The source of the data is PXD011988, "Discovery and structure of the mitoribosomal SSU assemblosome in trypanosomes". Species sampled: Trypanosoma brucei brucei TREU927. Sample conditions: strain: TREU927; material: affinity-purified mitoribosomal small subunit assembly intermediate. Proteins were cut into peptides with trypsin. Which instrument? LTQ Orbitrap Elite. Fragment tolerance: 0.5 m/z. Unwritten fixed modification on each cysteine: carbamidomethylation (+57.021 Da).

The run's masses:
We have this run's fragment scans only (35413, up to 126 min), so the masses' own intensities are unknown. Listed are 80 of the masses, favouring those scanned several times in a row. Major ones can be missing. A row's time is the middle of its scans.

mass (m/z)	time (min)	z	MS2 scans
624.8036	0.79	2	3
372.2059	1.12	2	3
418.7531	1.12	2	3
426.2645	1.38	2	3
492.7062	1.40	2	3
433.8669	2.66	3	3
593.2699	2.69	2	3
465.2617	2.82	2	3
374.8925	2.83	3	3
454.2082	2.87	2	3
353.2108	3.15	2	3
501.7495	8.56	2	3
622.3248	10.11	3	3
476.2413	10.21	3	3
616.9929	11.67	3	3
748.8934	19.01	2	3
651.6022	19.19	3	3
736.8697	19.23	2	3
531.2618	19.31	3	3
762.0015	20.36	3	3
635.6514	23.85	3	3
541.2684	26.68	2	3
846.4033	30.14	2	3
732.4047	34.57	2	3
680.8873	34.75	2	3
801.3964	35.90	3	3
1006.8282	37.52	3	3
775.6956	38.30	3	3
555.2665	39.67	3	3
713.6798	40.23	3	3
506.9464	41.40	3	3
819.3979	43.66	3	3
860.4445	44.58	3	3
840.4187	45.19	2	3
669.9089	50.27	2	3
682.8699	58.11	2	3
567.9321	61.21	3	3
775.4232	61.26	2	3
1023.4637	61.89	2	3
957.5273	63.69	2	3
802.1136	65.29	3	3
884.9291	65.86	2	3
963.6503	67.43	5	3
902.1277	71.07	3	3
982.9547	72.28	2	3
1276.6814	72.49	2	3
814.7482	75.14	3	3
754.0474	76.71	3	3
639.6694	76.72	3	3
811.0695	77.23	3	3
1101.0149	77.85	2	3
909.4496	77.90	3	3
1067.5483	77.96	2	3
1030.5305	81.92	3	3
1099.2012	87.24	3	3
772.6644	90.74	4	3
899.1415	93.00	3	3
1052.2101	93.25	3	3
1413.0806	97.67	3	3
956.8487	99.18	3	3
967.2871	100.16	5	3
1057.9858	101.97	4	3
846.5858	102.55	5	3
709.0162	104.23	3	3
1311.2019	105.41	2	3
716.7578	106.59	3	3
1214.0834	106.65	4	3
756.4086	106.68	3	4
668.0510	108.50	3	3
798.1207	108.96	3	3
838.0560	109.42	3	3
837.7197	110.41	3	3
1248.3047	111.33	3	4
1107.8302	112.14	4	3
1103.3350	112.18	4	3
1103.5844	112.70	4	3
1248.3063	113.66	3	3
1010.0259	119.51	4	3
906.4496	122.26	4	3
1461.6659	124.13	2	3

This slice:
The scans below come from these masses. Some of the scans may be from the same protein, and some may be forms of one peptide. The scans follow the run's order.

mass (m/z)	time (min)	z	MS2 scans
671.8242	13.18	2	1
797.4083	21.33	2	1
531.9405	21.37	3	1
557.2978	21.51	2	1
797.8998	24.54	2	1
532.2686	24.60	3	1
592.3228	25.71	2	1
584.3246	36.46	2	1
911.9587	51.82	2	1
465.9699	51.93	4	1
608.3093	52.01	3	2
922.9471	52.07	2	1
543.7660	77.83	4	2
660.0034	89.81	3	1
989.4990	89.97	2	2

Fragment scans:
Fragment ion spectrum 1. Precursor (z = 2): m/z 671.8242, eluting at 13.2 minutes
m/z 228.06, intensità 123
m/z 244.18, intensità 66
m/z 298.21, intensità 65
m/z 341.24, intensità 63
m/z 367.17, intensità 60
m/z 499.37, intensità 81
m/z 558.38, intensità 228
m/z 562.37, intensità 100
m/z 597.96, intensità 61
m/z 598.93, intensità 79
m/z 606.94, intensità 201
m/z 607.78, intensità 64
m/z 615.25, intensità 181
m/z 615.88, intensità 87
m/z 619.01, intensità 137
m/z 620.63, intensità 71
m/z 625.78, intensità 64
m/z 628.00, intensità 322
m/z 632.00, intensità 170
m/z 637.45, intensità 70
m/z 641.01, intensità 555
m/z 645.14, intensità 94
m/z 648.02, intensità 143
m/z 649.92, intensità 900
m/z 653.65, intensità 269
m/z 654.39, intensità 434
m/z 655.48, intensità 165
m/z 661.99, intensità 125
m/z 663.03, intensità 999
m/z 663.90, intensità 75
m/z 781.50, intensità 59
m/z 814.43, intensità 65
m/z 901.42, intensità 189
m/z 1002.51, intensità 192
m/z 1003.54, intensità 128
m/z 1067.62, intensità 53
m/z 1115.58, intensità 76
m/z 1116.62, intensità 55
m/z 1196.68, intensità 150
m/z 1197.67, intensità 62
Assignment: no reliable match

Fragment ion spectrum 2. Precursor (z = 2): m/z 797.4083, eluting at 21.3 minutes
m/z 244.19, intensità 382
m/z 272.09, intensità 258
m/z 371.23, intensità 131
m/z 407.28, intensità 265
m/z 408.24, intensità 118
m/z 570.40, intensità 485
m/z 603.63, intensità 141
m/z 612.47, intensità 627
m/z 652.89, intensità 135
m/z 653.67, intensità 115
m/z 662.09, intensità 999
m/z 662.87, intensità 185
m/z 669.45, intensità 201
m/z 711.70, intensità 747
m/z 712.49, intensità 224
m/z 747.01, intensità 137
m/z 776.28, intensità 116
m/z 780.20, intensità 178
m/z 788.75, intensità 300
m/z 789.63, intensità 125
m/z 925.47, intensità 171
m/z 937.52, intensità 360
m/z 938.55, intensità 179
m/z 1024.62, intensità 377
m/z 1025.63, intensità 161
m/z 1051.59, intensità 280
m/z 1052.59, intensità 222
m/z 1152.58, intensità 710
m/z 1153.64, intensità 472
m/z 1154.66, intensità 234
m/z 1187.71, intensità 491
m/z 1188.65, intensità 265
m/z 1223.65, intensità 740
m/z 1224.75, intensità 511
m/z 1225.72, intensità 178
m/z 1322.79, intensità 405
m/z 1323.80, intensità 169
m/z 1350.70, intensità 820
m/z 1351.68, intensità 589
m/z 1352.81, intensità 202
Assignment: TAVVATNHMVYYPK
Probability: 99%
Protein: 30S Ribosomal protein S17, putative (Tb09.211.2580, Q38DP8)
Peak labels:
ion	m/z
y3	407.28
y4	570.40
y5	669.45
y7	937.52
y8	1051.59
y9	1152.58
y10	1223.65
y10++	612.47
y11	1322.79
y11++	662.09
y12++	711.70
y13++	747.01
b3	272.09
b4	371.23
b9	925.47
b10	1024.62
b11	1187.71
b12	1350.70
y11-H2O++	652.89
y2 or a3	244.19
parent-H2O++	788.75
y7 isotope	938.55
b10 isotope	1025.63
y8 isotope	1052.59
y9 isotope	1153.64
b11 isotope	1188.65
y10 isotope	1224.75
y11 isotope	1323.80
b12 isotope	1351.68

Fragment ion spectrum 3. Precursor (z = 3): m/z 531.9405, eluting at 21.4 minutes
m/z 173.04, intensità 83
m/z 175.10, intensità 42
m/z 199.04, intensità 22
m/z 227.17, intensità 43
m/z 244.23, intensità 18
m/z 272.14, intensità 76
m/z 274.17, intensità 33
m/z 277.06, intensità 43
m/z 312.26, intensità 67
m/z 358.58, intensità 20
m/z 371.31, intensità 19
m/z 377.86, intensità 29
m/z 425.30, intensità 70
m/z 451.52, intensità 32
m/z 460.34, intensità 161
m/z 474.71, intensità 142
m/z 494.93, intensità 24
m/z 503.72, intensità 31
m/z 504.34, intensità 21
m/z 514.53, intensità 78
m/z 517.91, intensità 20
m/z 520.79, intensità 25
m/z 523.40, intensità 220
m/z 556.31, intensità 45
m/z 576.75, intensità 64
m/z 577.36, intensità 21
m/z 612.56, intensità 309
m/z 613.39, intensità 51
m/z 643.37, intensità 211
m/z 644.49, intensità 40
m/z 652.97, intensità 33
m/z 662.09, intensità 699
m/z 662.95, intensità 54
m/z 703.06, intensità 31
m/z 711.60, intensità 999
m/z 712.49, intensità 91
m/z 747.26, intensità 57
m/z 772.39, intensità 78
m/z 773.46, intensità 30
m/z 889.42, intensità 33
The same neutral mass as scan 2, at another charge and at about the same time. Shared peaks include scan 2's b3, b4, y10++, y11++ and y12++.
Assignment: TAVVATNHMVYYPK
Probability: 90%
Protein: 30S Ribosomal protein S17, putative (Tb09.211.2580, Q38DP8)
Peak labels:
ion	m/z
y9++	576.75
y10++	612.56
y11++	662.09
y12++	711.60
y12+++	474.71
b2	173.04
b3	272.14
b4	371.31
y2-NH3	227.17
y7-H2O++	460.34

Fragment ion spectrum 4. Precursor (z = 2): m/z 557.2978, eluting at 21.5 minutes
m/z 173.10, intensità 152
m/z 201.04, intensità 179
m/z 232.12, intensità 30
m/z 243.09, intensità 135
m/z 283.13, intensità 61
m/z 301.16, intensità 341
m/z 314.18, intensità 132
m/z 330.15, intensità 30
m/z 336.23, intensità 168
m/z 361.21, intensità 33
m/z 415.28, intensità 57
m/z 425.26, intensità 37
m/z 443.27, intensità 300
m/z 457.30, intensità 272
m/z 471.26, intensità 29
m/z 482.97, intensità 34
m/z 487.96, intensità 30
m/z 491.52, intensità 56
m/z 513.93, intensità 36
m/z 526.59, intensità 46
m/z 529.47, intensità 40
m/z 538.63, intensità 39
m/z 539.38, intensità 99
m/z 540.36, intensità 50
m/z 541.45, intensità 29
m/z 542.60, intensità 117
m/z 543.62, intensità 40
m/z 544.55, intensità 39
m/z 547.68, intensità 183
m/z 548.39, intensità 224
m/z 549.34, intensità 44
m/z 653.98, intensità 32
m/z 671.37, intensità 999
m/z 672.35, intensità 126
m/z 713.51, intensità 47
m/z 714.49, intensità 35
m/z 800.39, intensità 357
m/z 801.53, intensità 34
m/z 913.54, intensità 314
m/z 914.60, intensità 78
Assignment: SILEPNVEGR
Probability: 99%
Protein: 30S Ribosomal protein S17, putative (Tb09.211.2580, Q38DP8)
Peak labels:
ion	m/z
y2	232.12
y3	361.21
y6	671.37
y6++	336.23
y7	800.39
y8	913.54
y8++	457.30
y9++	513.93
b2	201.04
b3	314.18
b4	443.27
b5	540.36
b4-H2O	425.26
a2	173.10
a4	415.28
parent-H2O++	548.39
y6 isotope	672.35
y7 isotope	801.53
y8 isotope	914.60

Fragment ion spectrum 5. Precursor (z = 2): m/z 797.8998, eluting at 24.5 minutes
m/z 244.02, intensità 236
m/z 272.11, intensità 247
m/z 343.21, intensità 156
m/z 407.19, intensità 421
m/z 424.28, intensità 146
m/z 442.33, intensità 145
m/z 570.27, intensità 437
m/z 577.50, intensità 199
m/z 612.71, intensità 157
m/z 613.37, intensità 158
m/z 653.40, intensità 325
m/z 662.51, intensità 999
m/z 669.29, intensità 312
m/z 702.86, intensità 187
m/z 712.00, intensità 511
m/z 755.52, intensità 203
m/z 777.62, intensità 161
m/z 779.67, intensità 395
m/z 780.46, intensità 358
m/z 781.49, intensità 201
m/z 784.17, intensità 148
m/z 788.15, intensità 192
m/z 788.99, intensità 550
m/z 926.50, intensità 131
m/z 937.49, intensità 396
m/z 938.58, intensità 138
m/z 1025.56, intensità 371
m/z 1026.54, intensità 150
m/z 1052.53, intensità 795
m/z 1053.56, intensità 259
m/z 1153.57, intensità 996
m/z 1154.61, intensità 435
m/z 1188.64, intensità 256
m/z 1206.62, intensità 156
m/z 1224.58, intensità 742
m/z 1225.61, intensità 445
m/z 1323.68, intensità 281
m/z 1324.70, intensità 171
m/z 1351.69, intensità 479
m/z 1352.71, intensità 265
Against scan 2, the neutral mass is about 0.98 Da heavier. Recurring here: scan 2's b3, y3, y4, y5, y7, y10++, y11++ and y12++.
Assignment: TAVVATN(+0.98)HMVYYPK
Probability: 98%
Protein: 30S Ribosomal protein S17, putative (Tb09.211.2580, Q38DP8)
Peak labels:
ion	m/z
y3	407.19
y4	570.27
y5	669.29
y7	937.49
y8	1052.53
y9	1153.57
y9++	577.50
y10	1224.58
y10++	612.71
y11	1323.68
y11++	662.51
y12++	712.00
b3	272.11
b5	442.33
b9	926.50
b10	1025.56
b11	1188.64
b12	1351.69
y10-H2O	1206.62
y12-H2O++	702.86
b5-H2O	424.28
a4	343.21
y2 or a3	244.02
parent-H2O++	788.99
y7 isotope	938.58
b10 isotope	1026.54
y8 isotope	1053.56
y9 isotope	1154.61
y10 isotope	1225.61
y11 isotope	1324.70
b12 isotope	1352.71

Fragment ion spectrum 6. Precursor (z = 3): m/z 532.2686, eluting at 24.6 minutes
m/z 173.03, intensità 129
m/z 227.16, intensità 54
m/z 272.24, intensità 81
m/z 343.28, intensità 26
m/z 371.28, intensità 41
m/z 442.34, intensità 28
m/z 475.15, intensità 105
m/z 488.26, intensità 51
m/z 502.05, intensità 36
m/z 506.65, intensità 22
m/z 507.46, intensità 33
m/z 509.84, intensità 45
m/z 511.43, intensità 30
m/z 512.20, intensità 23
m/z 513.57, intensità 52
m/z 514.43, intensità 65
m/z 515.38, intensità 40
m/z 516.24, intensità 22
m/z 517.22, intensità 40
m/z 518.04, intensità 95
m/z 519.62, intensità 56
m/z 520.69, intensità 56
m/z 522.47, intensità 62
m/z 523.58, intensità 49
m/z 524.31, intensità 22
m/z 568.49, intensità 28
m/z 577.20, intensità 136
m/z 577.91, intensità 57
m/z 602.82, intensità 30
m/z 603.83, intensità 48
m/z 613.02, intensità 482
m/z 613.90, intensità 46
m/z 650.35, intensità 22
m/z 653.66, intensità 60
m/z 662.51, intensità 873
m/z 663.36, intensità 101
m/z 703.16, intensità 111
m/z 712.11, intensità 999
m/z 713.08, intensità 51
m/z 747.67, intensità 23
Same neutral mass as scan 5, at another charge and at about the same time. Recurring here: scan 5's b3, b5, y9++, y10++, y11++ and y12++.
Assignment: TAVVATN(+0.98)HMVYYPK
Probability: 75%
Also possible: anything else, probability 25%
Protein: 30S Ribosomal protein S17, putative (Tb09.211.2580, Q38DP8), if the peptide is right
Peak labels:
ion	m/z
y9++	577.20
y10++	613.02
y11++	662.51
y12++	712.11
y12+++	475.15
b2	173.03
b3	272.24
b4	371.28
b5	442.34
y2-NH3	227.16
y12-H2O++	703.16
y8-H2O++ or y8-NH3++	518.04

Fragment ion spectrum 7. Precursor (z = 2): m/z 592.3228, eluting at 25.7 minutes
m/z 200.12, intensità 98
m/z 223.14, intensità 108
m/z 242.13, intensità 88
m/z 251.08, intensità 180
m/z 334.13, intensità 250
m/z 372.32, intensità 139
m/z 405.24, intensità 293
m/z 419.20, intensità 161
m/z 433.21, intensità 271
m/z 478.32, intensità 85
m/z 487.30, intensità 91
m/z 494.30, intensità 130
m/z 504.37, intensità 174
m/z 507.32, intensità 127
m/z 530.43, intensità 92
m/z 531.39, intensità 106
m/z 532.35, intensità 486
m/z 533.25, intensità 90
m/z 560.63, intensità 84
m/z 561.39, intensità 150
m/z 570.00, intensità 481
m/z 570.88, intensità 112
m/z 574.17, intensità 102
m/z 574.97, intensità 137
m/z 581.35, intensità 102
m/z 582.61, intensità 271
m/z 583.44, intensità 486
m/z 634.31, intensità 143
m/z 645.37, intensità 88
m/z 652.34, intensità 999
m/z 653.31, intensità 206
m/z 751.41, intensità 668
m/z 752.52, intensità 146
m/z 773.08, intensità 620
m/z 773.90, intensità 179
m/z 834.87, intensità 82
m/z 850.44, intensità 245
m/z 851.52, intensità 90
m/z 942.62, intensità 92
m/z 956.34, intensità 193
Assignment: IGYVVGTSM(+15.99)LK
Probability: 99%
Protein: 30S Ribosomal protein S17, putative (Tb09.211.2580, Q38DP8)
Peak labels:
ion	m/z
y4	494.30
y6	652.34
y7	751.41
y8	850.44
y9++	507.32
b3	334.13
b4	433.21
b5	532.35
y2-H2O	242.13
y6-H2O	634.31
a4	405.24
a5	504.37
parent-H2O++	583.44
b5 isotope	533.25
y6 isotope	653.31
y7 isotope	752.52
y8 isotope	851.52

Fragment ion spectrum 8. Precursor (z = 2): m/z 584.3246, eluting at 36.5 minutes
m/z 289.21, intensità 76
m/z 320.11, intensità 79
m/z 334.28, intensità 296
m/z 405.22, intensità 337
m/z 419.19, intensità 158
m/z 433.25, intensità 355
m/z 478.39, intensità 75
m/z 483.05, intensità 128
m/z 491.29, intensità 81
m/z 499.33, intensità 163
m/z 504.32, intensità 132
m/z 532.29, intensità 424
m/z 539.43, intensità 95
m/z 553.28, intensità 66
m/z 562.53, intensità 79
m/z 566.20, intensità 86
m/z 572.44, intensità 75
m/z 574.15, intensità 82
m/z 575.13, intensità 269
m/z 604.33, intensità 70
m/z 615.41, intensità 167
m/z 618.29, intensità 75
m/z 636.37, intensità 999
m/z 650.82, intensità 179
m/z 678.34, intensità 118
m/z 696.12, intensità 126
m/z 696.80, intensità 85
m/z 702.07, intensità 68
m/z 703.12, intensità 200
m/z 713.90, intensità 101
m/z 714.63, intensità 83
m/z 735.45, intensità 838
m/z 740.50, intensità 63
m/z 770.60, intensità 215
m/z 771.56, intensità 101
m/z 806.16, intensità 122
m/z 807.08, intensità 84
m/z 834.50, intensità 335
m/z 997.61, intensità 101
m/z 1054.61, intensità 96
Against scan 7, the neutral mass is about 16.00 Da lighter. The peaks in common include that scan's b3, b4 and b5. Moved by the same mass, divided by the ion's charge: scan 7's y4 to 478.39, y6 to 636.37, y7 to 735.45, y8 to 834.50, y9++ to 499.33.
Assignment: IGYVVGTSMLK
Probability: 99%
Protein: 30S Ribosomal protein S17, putative (Tb09.211.2580, Q38DP8)
Peak labels:
ion	m/z
y4	478.39
y6	636.37
y7	735.45
y8	834.50
y9	997.61
y9++	499.33
y10	1054.61
b3	334.28
b4	433.25
b5	532.29
y6-H2O	618.29
b6-NH3	572.44
a4	405.22
a5	504.32

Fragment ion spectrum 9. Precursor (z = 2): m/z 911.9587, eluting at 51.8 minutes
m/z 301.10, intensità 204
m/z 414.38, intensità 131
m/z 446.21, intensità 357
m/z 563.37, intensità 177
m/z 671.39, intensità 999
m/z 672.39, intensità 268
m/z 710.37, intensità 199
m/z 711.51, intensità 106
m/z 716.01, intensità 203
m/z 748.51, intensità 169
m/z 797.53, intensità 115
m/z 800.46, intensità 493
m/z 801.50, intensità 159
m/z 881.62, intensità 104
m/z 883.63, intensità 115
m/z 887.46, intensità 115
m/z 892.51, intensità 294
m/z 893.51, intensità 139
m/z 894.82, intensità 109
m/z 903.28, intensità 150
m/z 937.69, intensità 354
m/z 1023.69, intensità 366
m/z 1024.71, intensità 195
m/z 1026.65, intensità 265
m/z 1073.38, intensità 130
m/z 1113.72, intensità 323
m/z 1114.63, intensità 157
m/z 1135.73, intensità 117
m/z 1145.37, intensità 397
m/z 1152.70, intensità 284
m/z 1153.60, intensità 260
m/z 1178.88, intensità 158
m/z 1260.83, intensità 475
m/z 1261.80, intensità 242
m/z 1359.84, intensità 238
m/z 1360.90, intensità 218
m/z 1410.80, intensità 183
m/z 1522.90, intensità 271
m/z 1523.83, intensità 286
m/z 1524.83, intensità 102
Relative to scan 4, this peptide measures about 709.32 Da heavier. The peaks in common include that scan's y6 and y7. Shifted by that mass: scan 4's b3 to 1023.69 (b8 here), b4 to 1152.70 (b9 here).
Assignment: HYYVFSILEPNVEGR
Probability: 99%
Protein: 30S Ribosomal protein S17, putative (Tb09.211.2580, Q38DP8)
Peak labels:
ion	m/z
y6	671.39
y7	800.46
y9	1026.65
y10	1113.72
y11	1260.83
y12	1359.84
y13	1522.90
b2	301.10
b4	563.37
b5	710.37
b6	797.53
b8	1023.69
b9	1152.70
b3-H2O	446.21
b7-H2O	892.51
parent-H2O++	903.28
y6 isotope	672.39
b5 isotope	711.51
y7 isotope	801.50
b7-H2O isotope	893.51
b8 isotope	1024.71
y10 isotope	1114.63
b9 isotope	1153.60
y11 isotope	1261.80
y12 isotope	1360.90
y13 isotope	1523.83

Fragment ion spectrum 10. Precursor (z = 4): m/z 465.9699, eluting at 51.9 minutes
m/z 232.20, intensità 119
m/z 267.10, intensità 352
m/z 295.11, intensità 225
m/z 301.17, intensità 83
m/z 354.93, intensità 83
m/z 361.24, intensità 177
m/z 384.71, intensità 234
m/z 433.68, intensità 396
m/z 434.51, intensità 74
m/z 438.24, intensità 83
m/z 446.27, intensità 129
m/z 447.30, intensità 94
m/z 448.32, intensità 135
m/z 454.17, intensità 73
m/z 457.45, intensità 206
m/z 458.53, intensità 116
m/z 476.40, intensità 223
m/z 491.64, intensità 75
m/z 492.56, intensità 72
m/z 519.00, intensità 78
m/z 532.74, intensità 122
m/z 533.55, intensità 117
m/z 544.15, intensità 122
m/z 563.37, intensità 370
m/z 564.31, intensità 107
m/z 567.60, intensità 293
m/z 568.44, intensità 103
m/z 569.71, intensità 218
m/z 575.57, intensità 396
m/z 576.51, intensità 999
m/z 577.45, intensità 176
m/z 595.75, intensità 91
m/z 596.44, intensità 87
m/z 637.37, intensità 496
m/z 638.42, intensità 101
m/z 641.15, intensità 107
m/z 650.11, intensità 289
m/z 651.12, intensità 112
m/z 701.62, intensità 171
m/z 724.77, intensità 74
Assignment: no reliable match

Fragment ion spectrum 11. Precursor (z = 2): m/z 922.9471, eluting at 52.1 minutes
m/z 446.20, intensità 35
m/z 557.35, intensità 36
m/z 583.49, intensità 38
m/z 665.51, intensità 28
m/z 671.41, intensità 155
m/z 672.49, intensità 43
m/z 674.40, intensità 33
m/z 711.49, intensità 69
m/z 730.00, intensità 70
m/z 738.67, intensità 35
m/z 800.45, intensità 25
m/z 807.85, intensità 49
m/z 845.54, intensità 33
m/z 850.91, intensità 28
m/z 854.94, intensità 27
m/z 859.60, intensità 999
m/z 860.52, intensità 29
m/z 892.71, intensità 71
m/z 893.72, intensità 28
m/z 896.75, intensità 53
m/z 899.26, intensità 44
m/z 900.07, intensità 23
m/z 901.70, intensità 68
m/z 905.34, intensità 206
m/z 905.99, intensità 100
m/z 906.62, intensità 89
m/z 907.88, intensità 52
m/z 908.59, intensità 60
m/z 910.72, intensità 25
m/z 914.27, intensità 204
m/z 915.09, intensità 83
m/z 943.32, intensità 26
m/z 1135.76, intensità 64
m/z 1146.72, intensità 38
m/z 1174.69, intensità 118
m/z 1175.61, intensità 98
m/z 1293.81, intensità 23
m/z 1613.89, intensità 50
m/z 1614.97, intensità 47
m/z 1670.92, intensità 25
Assignment: HYYVFSILEPNVEGR, carrying a sodium ion in place of a proton (+21.982 Da) at an undetermined site
Probability: 40%
Also possible: anything else, probability 60%
Protein: 30S Ribosomal protein S17, putative (Tb09.211.2580, Q38DP8), if the peptide is right
Peak labels:
ion	m/z
y6	671.41
y10	1135.76
b7	910.72
b9	1174.69
b13	1613.89
b14	1670.92
y5-NH3	557.35
y14-H2O++	845.54
b3-H2O	446.20
b7-H2O	892.71
a9	1146.72
parent-H2O++	914.27
y6 isotope	672.49
b7-H2O isotope	893.72
b9 isotope	1175.61
b13 isotope	1614.97

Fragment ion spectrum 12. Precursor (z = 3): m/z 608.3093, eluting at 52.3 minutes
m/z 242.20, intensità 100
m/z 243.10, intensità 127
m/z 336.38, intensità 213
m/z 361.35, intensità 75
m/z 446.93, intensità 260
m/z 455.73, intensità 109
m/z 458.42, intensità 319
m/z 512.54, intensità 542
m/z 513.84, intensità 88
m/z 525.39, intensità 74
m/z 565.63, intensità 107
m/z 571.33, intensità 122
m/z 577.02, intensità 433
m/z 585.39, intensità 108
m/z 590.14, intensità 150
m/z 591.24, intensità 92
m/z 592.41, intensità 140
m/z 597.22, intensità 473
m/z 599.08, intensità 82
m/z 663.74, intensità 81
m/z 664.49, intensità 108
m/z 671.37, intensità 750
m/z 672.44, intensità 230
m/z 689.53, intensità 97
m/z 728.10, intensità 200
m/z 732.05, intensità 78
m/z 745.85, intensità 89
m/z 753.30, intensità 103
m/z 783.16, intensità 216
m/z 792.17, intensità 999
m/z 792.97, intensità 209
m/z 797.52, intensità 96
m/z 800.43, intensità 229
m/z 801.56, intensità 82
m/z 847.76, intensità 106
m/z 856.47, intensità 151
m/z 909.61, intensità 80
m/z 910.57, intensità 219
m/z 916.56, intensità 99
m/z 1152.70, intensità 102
The same neutral mass as scan 9, at another charge and at about the same time. Shared peaks include that scan's b6, b9, y6 and y7.
Assignment: HYYVFSILEPNVEGR
Probability: 90%
Protein: 30S Ribosomal protein S17, putative (Tb09.211.2580, Q38DP8)
Peak labels:
ion	m/z
y3	361.35
y6	671.37
y6++	336.38
y7	800.43
y9++	513.84
b6	797.52
b7	910.57
b7++	455.73
b8++	512.54
b9	1152.70
b9++	577.02
b12++	732.05
b7-H2O++	446.93
y6 isotope	672.44
y7 isotope	801.56

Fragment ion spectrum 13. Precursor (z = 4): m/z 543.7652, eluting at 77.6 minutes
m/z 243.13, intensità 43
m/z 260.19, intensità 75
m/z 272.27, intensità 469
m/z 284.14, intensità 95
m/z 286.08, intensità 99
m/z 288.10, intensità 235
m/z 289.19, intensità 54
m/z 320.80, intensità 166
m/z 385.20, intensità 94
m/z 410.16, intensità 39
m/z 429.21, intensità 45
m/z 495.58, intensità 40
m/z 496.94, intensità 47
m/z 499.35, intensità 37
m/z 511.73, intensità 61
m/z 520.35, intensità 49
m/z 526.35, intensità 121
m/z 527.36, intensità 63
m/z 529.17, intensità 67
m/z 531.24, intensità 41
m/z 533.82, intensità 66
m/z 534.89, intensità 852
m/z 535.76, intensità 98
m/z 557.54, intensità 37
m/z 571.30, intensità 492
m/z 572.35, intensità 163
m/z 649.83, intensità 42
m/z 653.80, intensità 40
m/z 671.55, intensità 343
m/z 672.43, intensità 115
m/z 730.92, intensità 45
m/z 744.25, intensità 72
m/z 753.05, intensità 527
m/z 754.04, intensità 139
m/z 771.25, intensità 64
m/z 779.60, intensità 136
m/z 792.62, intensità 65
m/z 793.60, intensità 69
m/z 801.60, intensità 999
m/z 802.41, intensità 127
Assignment: none found

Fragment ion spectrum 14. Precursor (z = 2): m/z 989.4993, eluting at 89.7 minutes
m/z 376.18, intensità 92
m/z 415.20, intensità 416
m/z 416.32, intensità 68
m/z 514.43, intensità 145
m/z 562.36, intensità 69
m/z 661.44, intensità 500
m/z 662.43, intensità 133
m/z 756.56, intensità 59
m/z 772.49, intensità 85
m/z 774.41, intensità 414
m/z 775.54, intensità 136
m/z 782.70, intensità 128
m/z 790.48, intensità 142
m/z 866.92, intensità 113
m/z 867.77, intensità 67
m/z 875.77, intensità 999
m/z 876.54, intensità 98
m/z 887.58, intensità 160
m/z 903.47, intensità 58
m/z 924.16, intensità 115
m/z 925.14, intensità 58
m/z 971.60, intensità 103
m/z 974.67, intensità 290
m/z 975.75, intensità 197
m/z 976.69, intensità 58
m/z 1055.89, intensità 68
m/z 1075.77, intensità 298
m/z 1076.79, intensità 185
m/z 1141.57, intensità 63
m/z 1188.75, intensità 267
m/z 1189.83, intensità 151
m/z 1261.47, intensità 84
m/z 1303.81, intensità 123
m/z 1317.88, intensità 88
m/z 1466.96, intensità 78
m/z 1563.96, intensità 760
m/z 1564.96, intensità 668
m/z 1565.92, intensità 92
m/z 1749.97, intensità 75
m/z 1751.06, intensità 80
Assignment: MPWPYDLTSLIFNQPR
Probability: 99%
Protein: 30S Ribosomal protein S17, putative (Tb09.211.2580, Q38DP8)
Peak labels:
ion	m/z
y4	514.43
y5	661.44
y6	774.41
y7	887.58
y8	974.67
y9	1075.77
y10	1188.75
y11	1303.81
y12	1466.96
y13	1563.96
y13++	782.70
y14	1749.97
y14++	875.77
y15++	924.16
b3	415.20
b6	790.48
b7	903.47
b11	1317.88
y6-H2O	756.56
b6-H2O	772.49
b3 isotope	416.32
y5 isotope	662.43
y6 isotope	775.54
y8 isotope	975.75
y9 isotope	1076.79
y10 isotope	1189.83
y13 isotope	1564.96
y14 isotope	1751.06

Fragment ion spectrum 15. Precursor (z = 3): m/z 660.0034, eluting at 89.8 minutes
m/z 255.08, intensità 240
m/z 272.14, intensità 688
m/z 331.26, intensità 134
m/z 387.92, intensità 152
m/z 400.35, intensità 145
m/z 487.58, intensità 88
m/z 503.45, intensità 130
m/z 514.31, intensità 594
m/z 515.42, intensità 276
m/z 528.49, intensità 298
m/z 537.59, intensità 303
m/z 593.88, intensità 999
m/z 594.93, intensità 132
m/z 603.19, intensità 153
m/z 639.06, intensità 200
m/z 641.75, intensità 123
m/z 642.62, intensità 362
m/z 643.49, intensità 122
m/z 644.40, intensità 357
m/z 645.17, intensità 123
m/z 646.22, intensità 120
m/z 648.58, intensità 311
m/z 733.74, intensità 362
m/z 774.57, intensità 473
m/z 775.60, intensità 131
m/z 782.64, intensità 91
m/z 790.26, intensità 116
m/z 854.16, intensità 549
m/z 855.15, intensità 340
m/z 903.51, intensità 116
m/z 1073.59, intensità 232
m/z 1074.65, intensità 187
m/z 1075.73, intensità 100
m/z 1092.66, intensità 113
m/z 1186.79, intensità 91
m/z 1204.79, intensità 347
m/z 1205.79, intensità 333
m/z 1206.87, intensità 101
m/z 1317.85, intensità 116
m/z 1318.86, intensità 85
The same neutral mass as scan 14, in a different charge state and at about the same time. Recurring here: that scan's b7, b11, y4, y6 and y13++.
Assignment: MPWPYDLTSLIFNQPR
Probability: 99%
Protein: 30S Ribosomal protein S17, putative (Tb09.211.2580, Q38DP8)
Peak labels:
ion	m/z
y2	272.14
y3	400.35
y4	514.31
y5++	331.26
y6	774.57
y6++	387.92
y13++	782.64
b7	903.51
b10	1204.79
b10++	603.19
b11	1317.85
b14++	854.16
b9-H2O	1073.59
b9-H2O++	537.59
b10-H2O++	593.88
b13++ or b6	790.26
y4 isotope	515.42
y6 isotope	775.60
b9-H2O isotope	1074.65
b10 isotope	1205.79
b11 isotope	1318.86

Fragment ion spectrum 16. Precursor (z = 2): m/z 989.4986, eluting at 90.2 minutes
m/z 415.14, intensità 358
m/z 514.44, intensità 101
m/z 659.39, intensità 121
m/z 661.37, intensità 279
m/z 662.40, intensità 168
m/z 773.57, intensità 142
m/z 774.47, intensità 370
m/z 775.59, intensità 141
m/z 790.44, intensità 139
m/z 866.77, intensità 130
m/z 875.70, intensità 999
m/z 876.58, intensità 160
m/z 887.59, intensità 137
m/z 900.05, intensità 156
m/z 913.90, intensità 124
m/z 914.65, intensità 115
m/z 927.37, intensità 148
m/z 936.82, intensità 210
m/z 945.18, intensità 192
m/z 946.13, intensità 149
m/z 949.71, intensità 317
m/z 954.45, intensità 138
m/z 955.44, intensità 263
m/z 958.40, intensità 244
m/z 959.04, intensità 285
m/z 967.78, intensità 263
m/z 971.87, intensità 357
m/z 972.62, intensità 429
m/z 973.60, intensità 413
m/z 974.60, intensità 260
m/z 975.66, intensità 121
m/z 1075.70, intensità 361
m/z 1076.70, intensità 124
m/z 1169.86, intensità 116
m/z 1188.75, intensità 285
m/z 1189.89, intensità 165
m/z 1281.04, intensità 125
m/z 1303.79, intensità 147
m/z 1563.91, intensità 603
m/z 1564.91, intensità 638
The same precursor as scan 14. The peaks in common include that scan's y6, y7, y8, y9, y10, y11, y13 and y14++.
Assignment: MPWPYDLTSLIFNQPR
Probability: 98%
Protein: 30S Ribosomal protein S17, putative (Tb09.211.2580, Q38DP8)
Peak labels:
ion	m/z
y4	514.44
y5	661.37
y6	774.47
y7	887.59
y8	974.60
y9	1075.70
y10	1188.75
y11	1303.79
y13	1563.91
y14++	875.70
b3	415.14
b6	790.44
y13-H2O++	773.57
y6 isotope	775.59
y8 isotope	975.66
y9 isotope	1076.70
y10 isotope	1189.89
y13 isotope	1564.91

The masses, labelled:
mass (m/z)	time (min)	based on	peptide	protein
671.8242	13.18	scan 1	unassigned	-
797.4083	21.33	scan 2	TAVVATNHMVYYPK	30S Ribosomal protein S17, putative (Q38DP8)
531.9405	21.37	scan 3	TAVVATNHMVYYPK	30S Ribosomal protein S17, putative (Q38DP8)
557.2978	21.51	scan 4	SILEPNVEGR	30S Ribosomal protein S17, putative (Q38DP8)
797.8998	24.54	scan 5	TAVVATN(+0.98)HMVYYPK	30S Ribosomal protein S17, putative (Q38DP8)
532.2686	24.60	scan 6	TAVVATN(+0.98)HMVYYPK (uncertain)	30S Ribosomal protein S17, putative (Q38DP8), if the peptide is right
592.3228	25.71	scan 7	IGYVVGTSM(+15.99)LK	30S Ribosomal protein S17, putative (Q38DP8)
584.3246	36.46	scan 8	IGYVVGTSMLK	30S Ribosomal protein S17, putative (Q38DP8)
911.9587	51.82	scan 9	HYYVFSILEPNVEGR	30S Ribosomal protein S17, putative (Q38DP8)
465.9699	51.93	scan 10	unassigned	-
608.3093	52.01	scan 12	HYYVFSILEPNVEGR	30S Ribosomal protein S17, putative (Q38DP8)
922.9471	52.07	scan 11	HYYVFSILEPNVEGR, carrying a sodium ion in place of a proton (+21.982 Da) at an undetermined site (only a guess)	30S Ribosomal protein S17, putative (Q38DP8), if the peptide is right
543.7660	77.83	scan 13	unassigned	-
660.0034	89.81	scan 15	MPWPYDLTSLIFNQPR	30S Ribosomal protein S17, putative (Q38DP8)
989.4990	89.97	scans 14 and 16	MPWPYDLTSLIFNQPR	30S Ribosomal protein S17, putative (Q38DP8)

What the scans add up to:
- Scans 2, 3, 4, 5, 7, 8, 9, 12, 14, 15 and 16: 5 peptides of 30S Ribosomal protein S17, putative (Tb09.211.2580, Q38DP8). These scans cover residues 74-89, 95-119 and 158-172 of its 307 residues. Scans 6 and 11 may belong here too.